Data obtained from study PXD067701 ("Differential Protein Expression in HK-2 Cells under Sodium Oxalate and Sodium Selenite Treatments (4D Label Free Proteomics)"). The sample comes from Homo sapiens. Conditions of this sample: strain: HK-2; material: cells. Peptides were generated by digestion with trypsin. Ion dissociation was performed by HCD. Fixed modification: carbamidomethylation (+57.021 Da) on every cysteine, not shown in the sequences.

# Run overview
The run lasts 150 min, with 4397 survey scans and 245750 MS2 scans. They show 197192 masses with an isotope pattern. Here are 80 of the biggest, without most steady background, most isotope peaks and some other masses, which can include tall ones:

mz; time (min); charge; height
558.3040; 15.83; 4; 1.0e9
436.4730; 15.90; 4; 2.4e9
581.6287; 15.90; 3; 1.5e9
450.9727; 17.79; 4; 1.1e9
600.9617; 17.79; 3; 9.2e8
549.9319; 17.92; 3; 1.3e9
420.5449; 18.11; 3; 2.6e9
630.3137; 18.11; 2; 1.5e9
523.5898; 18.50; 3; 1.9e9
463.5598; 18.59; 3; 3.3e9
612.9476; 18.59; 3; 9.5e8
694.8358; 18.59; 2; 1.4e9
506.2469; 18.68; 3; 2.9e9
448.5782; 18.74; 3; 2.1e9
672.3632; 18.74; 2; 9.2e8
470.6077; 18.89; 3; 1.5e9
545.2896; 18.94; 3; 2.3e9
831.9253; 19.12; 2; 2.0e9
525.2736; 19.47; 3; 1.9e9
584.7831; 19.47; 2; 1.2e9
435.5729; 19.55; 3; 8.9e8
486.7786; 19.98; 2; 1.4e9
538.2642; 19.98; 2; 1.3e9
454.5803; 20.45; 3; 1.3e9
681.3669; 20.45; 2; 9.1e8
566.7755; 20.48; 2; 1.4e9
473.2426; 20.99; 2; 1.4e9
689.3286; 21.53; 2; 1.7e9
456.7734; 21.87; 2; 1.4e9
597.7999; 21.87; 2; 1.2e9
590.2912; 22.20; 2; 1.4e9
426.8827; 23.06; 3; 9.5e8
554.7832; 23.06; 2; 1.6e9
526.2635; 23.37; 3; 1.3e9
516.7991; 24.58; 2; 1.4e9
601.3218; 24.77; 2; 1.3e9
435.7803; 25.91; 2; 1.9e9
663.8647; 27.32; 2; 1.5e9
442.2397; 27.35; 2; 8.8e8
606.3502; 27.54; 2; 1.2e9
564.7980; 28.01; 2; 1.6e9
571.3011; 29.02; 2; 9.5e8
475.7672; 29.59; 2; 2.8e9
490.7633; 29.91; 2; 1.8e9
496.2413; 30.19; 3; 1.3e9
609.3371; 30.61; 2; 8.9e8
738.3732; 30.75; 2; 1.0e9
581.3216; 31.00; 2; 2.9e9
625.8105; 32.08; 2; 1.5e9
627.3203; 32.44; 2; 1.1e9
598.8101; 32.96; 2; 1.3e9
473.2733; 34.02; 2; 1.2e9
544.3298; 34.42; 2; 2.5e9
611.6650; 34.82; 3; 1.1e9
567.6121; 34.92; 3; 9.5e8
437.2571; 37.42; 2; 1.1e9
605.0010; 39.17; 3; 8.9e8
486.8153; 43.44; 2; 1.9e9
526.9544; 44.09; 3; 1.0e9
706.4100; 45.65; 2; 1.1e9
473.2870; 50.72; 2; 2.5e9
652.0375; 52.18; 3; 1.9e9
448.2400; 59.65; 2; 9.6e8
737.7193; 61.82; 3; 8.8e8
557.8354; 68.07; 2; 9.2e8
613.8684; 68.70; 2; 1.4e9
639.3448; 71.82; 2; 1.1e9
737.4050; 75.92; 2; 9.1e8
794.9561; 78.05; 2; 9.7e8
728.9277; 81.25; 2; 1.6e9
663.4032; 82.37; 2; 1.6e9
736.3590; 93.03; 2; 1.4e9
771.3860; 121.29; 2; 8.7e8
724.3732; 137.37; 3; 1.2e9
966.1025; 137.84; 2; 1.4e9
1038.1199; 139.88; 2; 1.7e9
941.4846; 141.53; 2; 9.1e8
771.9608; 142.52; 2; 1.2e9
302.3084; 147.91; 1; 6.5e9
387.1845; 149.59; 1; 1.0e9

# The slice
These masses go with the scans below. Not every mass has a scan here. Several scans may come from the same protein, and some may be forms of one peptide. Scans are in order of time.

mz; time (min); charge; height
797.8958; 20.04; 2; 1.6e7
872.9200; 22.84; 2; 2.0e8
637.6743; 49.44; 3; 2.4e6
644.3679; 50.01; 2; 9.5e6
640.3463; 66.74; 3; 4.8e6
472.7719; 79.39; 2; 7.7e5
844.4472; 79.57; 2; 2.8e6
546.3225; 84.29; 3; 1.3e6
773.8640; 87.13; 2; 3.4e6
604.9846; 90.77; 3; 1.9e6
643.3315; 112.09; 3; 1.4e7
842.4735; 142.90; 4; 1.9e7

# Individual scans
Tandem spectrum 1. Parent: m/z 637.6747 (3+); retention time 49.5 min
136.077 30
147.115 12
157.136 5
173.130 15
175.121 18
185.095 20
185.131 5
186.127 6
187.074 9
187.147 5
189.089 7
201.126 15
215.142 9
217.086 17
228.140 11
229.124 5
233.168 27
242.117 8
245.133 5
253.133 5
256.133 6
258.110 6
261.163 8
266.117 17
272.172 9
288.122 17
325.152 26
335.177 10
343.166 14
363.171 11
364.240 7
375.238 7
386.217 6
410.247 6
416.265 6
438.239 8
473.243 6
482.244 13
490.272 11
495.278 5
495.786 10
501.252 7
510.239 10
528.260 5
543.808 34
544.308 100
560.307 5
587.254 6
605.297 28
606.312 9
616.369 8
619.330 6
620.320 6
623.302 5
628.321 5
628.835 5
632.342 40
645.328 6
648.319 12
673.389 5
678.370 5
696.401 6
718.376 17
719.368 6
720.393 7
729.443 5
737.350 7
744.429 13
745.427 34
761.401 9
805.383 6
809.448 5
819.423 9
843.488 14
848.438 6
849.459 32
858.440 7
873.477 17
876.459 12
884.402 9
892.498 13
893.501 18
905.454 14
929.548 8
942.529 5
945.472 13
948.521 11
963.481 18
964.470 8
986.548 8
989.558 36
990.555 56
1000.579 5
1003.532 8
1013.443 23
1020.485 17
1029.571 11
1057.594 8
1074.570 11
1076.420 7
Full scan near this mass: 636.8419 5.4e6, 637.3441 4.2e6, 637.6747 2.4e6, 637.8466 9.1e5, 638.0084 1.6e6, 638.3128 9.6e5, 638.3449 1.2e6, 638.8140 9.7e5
Interpretation: ILHIEGGEVSGTIDDSIR
ID confidence: very high, 99%
Fragment ions: 175.121 -> y(1) | 364.240 -> b(3) | 375.238 -> y(3) | 473.243 -> y(4)-NH3 | 482.244 -> y(9)++ | 490.272 -> y(4) | 605.297 -> y(5) | 718.376 -> y(6) | 720.393 -> b(7) | 819.423 -> y(7) | 849.459 -> b(8) | 858.440 -> y(8)-H2O | 876.459 -> y(8) | 945.472 -> y(9)-H2O | 948.521 -> b(9) | 963.481 -> y(9) | 1074.570 -> b(11)-H2O
Apparently also in the isolation window: EGPPFISEAAVR, 2+, precursor 636.84. Ions: 187.074 -> b(2) | 416.265 -> y(4) | 632.342 -> y(6) | 745.427 -> y(7) | 892.498 -> y(8)

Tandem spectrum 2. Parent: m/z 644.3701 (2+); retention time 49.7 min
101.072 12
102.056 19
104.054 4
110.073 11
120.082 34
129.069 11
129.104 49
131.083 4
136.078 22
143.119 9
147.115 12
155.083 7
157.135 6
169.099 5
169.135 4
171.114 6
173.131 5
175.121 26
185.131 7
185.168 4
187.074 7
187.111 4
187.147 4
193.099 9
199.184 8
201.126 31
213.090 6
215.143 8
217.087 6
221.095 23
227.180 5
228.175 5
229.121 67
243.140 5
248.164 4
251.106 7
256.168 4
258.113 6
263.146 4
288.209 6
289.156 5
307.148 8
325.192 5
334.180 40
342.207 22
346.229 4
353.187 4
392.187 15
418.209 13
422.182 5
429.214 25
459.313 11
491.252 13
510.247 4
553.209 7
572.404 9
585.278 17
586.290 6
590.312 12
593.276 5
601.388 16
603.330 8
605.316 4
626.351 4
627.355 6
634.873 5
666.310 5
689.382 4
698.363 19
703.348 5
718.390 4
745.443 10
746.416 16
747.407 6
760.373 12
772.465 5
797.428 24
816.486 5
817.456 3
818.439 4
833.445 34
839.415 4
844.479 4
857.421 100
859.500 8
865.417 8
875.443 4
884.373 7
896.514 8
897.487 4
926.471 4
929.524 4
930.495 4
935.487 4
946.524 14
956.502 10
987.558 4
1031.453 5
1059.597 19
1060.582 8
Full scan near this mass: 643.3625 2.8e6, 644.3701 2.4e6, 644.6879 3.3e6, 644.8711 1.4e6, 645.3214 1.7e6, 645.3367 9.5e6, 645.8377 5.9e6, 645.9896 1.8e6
Interpretation: VELLSGVVDQTK
ID confidence: very high, 99%
Fragment ions: 101.072 -> imm(Q) | 102.056 -> imm(E) | 129.104 -> y(1)-H2O | 147.115 -> y(1) | 201.126 -> a(2) | 229.121 -> b(2) | 248.164 -> y(2) | 256.168 -> internal GVV | 342.207 -> b(3) | 491.252 -> y(4) | 590.312 -> y(5) | 689.382 -> y(6) | 746.416 -> y(7) | 833.445 -> y(8) | 946.524 -> y(9)

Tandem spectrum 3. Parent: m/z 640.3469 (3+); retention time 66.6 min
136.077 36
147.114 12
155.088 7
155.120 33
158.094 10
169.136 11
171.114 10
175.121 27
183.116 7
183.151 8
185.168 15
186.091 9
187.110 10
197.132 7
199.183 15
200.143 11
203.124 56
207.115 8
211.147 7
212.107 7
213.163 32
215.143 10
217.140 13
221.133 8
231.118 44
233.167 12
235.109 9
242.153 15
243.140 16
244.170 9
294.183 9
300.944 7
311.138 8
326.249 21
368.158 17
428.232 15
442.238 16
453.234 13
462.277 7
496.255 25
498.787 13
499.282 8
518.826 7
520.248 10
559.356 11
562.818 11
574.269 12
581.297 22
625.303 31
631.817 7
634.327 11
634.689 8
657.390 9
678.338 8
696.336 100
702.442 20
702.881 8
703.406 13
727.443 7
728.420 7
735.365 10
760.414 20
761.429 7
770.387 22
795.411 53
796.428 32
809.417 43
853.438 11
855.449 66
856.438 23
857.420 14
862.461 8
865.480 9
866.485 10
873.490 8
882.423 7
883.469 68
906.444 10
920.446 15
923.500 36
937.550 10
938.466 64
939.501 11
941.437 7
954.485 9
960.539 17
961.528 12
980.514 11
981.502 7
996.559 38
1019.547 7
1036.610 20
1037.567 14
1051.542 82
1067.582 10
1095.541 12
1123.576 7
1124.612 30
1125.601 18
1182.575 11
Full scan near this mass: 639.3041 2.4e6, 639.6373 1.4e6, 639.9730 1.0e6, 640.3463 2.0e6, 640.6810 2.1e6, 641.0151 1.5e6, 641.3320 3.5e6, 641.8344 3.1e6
Interpretation: SGDSARPVLLQVAESAYR
ID confidence: very high, 99%
Fragment ions: 136.077 -> imm(Y) | 158.094 -> y(1)-NH3 | 175.121 -> y(1) | 326.249 -> internal VLL | 442.238 -> b(9)++ | 453.234 -> y(8)-H2O++ | 496.255 -> y(4) | 498.787 -> b(10)++ | 562.818 -> b(11)++ | 574.269 -> b(6) | 625.303 -> y(5) | 634.327 -> prec-H2O+++ | 678.338 -> y(6)-H2O | 696.336 -> y(6) | 770.387 -> b(8) | 795.411 -> y(7) | 883.469 -> b(9) | 906.444 -> y(8)-NH3 | 996.559 -> b(10) | 1019.547 -> y(9)-NH3 | 1124.612 -> b(11)

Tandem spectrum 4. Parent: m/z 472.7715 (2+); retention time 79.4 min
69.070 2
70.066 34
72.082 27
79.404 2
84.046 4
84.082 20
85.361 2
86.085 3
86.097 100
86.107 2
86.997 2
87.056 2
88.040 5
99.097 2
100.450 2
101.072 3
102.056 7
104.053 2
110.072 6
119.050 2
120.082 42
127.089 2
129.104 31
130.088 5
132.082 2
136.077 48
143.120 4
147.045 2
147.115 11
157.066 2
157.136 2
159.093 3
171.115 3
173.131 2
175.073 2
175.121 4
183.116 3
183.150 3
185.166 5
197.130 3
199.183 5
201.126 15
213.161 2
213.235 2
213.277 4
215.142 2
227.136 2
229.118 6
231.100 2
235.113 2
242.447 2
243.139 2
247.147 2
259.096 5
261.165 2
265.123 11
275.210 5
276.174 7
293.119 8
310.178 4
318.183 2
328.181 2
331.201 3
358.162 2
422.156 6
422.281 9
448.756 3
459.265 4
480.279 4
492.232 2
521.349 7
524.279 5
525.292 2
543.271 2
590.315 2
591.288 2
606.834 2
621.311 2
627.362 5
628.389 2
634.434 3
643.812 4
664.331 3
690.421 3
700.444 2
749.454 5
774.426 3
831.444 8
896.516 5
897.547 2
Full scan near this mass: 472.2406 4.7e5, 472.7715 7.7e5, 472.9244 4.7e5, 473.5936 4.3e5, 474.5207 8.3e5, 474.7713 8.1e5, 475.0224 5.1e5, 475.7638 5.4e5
Interpretation: LGFFGIYK
ID confidence: moderate, 80%
Also possible: anything else (very low, 20%)
Fragment ions: 84.082 -> imm(K-NH3) | 86.097 -> imm(L/I) | 120.082 -> imm(F) | 129.104 -> y(1)-H2O | 130.088 -> y(1)-NH3 | 136.077 -> imm(Y) | 143.120 -> a(2) | 147.115 -> y(1) | 171.115 -> b(2) | 310.178 -> y(2) | 318.183 -> b(3) | 480.279 -> y(4) | 627.362 -> y(5) | 774.426 -> y(6) | 831.444 -> y(7)

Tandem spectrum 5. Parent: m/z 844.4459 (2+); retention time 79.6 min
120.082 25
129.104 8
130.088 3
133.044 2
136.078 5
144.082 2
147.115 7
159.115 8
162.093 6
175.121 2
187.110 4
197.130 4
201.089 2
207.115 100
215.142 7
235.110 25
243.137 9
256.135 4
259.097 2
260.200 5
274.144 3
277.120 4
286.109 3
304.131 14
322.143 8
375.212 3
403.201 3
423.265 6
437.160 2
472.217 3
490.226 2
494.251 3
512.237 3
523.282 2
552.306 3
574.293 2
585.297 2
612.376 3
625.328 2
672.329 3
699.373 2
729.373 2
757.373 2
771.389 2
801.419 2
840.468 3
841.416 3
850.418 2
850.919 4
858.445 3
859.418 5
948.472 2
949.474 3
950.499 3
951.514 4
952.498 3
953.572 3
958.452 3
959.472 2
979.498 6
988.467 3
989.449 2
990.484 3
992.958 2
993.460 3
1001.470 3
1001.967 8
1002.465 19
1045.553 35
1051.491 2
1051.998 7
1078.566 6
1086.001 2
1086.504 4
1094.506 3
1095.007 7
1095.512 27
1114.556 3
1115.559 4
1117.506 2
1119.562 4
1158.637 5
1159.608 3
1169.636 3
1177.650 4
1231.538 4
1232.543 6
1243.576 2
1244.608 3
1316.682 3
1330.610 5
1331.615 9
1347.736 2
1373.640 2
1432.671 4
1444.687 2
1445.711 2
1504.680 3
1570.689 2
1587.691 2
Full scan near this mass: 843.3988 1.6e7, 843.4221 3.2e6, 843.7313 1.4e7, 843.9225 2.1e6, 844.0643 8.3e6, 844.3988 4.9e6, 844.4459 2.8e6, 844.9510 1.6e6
Interpretation: LEEGTLPFNLAEAQR
ID confidence: very high, 99%
Fragment ions: 120.082 -> imm(F) | 175.121 -> y(1) | 215.142 -> a(2) | 243.137 -> b(2) | 512.237 -> b(5)-H2O | 523.282 -> y(9)++ | 574.293 -> y(5) | 625.328 -> b(6)-H2O | 801.419 -> y(7) | 948.472 -> y(8) | 949.474 -> y(8) isotope | 1045.553 -> y(9) | 1114.556 -> b(10) | 1115.559 -> b(10) isotope | 1158.637 -> y(10) | 1316.682 -> y(12) | 1445.711 -> y(13)

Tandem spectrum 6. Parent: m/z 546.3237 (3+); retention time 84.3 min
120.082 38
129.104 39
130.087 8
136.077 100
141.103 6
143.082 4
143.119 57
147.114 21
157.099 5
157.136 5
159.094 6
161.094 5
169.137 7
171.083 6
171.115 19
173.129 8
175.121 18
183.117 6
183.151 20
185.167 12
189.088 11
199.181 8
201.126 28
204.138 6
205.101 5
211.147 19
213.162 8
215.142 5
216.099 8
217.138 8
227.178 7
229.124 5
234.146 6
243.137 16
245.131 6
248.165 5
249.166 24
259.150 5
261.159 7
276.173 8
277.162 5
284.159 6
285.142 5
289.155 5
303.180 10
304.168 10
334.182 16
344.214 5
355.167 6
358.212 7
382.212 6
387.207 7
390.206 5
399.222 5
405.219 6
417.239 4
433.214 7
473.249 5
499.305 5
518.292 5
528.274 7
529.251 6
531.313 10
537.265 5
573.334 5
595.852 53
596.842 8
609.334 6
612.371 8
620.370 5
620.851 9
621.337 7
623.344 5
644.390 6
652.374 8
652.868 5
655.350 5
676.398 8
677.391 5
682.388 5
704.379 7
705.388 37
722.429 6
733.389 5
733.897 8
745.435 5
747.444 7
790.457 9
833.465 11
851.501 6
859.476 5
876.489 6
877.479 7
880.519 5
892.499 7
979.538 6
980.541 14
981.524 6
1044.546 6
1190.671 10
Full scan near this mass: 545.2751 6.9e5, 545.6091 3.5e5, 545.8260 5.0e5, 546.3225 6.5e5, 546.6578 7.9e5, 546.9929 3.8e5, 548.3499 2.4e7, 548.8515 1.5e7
Interpretation: GLYLPLFKPSVSTSK
ID confidence: very high, 99%
Fragment ions: 120.082 -> imm(F) | 129.104 -> y(1)-H2O | 130.087 -> y(1)-NH3 | 136.077 -> imm(Y) | 143.119 -> a(2) | 147.114 -> y(1) | 159.094 -> y(3)-H2O++ | 171.115 -> b(2) | 234.146 -> y(2) | 284.159 -> internal PSV | 334.182 -> b(3) | 358.212 -> internal PLF | 417.239 -> y(8)++ | 595.852 -> y(11)++ | 652.374 -> y(12)++ | 705.388 -> y(7) | 790.457 -> y(14)++ | 833.465 -> y(8) | 980.541 -> y(9) | 1190.671 -> y(11)

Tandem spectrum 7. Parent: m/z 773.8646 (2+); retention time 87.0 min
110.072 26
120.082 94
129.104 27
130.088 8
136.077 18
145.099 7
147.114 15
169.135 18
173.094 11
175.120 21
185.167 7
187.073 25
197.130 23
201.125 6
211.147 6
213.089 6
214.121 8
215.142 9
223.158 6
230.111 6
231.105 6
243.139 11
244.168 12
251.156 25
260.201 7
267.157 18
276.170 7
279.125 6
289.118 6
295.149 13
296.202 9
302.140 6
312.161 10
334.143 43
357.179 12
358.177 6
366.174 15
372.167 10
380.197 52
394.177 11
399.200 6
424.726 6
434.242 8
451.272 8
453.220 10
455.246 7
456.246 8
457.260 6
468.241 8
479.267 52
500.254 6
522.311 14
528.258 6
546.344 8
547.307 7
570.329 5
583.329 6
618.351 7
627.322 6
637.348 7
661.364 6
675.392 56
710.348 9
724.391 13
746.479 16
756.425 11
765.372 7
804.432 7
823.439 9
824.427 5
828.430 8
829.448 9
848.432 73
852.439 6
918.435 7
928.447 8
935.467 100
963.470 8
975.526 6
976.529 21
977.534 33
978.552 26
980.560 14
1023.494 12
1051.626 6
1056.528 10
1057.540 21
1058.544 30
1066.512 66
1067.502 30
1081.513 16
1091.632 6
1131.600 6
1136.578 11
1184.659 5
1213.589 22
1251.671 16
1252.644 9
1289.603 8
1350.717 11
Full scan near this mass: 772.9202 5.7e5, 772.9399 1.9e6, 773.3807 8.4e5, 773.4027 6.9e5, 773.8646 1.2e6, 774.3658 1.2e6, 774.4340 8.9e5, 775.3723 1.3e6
Interpretation: GEFFMSPNDFVTR
ID confidence: very high, 99%
Fragment ions: 120.082 -> imm(F) | 175.120 -> y(1) | 187.073 -> b(2) | 276.170 -> y(2) | 334.143 -> b(3) | 424.726 -> y(7)++ | 468.241 -> y(8)++ | 522.311 -> y(4) | 848.432 -> y(7) | 918.435 -> y(8)-NH3 | 935.467 -> y(8) | 1066.512 -> y(9) | 1213.589 -> y(10)

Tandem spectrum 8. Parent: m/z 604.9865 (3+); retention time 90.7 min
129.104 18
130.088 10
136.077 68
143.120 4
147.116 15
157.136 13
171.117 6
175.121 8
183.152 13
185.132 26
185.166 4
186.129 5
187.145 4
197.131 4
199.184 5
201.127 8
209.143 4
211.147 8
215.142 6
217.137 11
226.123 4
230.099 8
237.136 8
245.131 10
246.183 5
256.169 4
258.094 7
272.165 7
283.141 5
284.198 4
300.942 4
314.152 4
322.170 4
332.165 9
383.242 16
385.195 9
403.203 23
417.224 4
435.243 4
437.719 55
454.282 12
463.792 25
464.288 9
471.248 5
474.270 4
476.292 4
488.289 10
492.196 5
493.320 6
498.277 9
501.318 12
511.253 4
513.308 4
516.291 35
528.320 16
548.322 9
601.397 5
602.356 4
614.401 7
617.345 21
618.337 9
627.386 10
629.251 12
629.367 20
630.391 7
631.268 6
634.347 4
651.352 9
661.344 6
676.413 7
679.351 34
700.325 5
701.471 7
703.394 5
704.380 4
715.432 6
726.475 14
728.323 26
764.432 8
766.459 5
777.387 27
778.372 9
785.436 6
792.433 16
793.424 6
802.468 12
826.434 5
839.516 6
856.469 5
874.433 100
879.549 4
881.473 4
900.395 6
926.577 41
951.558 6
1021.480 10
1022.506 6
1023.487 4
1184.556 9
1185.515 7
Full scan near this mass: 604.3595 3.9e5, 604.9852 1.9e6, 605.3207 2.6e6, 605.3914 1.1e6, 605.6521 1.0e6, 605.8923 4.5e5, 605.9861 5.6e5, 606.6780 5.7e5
Interpretation: IPFSAIYFPCYAHVK
ID confidence: very high, 99%
Fragment ions: 129.104 -> y(1)-H2O | 130.088 -> y(1)-NH3 | 136.077 -> imm(Y) | 147.116 -> y(1) | 183.152 -> a(2) | 211.147 -> b(2) | 246.183 -> y(2) | 272.165 -> internal SAI | 314.152 -> internal PFS-H2O | 332.165 -> internal PFS | 383.242 -> y(3) | 403.203 -> internal PFSA | 437.719 -> y(7)++ | 454.282 -> y(4) | 488.289 -> a(5) | 492.196 -> internal PCYA | 498.277 -> b(5)-H2O | 511.253 -> y(8)++ | 516.291 -> b(5) | 617.345 -> y(5) | 629.251 -> internal PCYAH | 629.367 -> b(6) | 679.351 -> internal PFSAIY | 728.323 -> internal PCYAHV | 777.387 -> y(6) | 792.433 -> b(7) | 874.433 -> y(7) | 1021.480 -> y(8) | 1184.556 -> y(9)

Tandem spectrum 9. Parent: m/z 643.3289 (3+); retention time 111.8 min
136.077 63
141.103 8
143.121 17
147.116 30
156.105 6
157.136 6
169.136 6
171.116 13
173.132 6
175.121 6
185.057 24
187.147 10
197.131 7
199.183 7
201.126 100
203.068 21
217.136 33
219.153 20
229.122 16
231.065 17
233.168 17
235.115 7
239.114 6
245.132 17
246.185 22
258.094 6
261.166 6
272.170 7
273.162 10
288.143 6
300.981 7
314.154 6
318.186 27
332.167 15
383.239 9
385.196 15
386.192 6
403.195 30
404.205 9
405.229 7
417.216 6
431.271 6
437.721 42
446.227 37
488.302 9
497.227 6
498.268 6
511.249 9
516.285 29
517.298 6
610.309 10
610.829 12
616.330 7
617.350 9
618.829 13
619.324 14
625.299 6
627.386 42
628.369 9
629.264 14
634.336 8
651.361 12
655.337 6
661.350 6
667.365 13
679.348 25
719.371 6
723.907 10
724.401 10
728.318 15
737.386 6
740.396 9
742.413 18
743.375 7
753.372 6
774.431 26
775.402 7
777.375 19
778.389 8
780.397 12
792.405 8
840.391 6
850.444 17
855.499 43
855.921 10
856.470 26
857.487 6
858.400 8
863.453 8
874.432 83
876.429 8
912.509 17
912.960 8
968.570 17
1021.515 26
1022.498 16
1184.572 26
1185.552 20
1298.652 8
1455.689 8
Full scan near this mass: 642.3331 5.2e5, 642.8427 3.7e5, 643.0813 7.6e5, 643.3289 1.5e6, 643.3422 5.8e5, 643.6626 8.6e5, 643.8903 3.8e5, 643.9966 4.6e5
Against scan 8, the neutral mass is about 115.03 Da heavier. The peaks in common include that scan's y(2), y(3), y(5), y(6), y(7), y(7)++, y(8)++ and y(9).
Interpretation: DIPFSAIYFPCYAHVK
ID confidence: very high, 99%
Fragment ions: 136.077 -> imm(Y) | 147.116 -> y(1) | 201.126 -> a(2) | 229.122 -> b(2) | 246.185 -> y(2) | 383.239 -> y(3) | 437.721 -> y(7)++ | 511.249 -> y(8)++ | 516.285 -> internal PFSAI | 617.350 -> y(5) | 679.348 -> internal PFSAIY | 719.371 -> y(12)-H2O++ | 777.375 -> y(6) | 850.444 -> y(14)++ | 874.432 -> y(7) | 1021.515 -> y(8) | 1184.572 -> y(9) | 1455.689 -> y(12)

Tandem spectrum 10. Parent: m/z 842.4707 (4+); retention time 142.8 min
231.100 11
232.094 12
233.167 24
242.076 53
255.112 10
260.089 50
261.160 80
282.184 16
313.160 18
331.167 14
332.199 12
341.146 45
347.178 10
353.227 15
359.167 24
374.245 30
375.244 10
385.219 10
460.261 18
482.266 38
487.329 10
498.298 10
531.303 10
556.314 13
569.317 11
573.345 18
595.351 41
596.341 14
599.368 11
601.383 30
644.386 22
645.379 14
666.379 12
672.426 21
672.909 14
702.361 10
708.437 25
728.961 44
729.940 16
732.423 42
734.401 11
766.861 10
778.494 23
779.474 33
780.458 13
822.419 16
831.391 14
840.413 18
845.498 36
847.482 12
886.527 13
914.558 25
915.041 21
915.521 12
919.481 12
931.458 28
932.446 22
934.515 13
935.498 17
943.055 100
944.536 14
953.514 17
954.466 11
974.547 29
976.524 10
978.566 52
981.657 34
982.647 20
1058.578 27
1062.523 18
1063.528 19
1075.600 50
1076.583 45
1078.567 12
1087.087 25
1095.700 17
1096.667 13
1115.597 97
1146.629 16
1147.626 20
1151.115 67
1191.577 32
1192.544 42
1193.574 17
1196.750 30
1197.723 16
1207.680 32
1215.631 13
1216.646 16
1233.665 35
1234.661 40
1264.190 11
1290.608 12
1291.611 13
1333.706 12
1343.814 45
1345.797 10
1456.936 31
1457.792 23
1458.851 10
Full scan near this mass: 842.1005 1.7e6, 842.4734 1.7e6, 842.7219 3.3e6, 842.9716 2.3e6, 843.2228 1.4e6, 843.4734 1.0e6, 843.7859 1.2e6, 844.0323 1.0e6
Interpretation: DGSVPLAAEILAGGCAGGSQVIFTNPLEIVK[+14.0157]IR
ID confidence: very low, 30%
Also possible: anything else (moderate, 70%)
Fragment ions: 232.094 -> a(3) | 242.076 -> b(3)-H2O | 260.089 -> b(3) | 282.184 -> internal PLA | 341.146 -> b(4)-H2O | 482.266 -> internal PLAAE | 595.351 -> internal PLAAEI | 728.961 -> y(12)++ | 778.494 -> y(13)++ | 822.419 -> b(9)-H2O | 840.413 -> b(9) | 914.558 -> y(16)++ | 935.498 -> b(10)-H2O | 943.055 -> y(17)++ | 953.514 -> b(10) | 978.566 -> y(18)++ | 981.657 -> y(8) | 1058.578 -> y(19)++ | 1078.567 -> y(20)-NH3++ | 1087.087 -> y(20)++ | 1095.700 -> y(9) | 1115.597 -> y(21)++ | 1151.115 -> y(22)++ | 1196.750 -> y(10) | 1207.680 -> y(23)++ | 1233.665 -> b(14)-H2O | 1234.661 -> b(14)-H2O isotope | 1264.190 -> y(24)++ | 1343.814 -> y(11)

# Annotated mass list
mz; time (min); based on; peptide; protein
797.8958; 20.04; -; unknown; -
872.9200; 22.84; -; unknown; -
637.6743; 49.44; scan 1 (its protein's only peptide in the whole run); ILHIEGGEVSGTIDDSIR; GNE (rests on one peptide)
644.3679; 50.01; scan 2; VELLSGVVDQTK; SLC25A13
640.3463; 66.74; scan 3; SGDSARPVLLQVAESAYR; SLC25A13
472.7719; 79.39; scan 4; LGFFGIYK (uncertain); SLC25A13, if the peptide is right
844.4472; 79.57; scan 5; LEEGTLPFNLAEAQR; SLC25A13
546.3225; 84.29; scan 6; GLYLPLFKPSVSTSK; SLC25A13
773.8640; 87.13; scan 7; GEFFMSPNDFVTR; SLC25A13
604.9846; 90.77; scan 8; IPFSAIYFPCYAHVK; SLC25A13
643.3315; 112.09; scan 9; DIPFSAIYFPCYAHVK; SLC25A13
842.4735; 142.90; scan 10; DGSVPLAAEILAGGCAGGSQVIFTNPLEIVK[+14.0157]IR (only a guess); SLC25A13, if the peptide is right

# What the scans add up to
- Scans 2, 3, 5, 6, 7, 8 and 9: 7 peptides of Electrogenic aspartate/glutamate antiporter SLC25A13, mitochondrial (SLC25A13, Q9UJS0). These scans cover residues 31-43, 58-69, 296-310, 314-331, 493-508 and 655-669 of its 675 residues. Scans 4 and 10 may belong here too.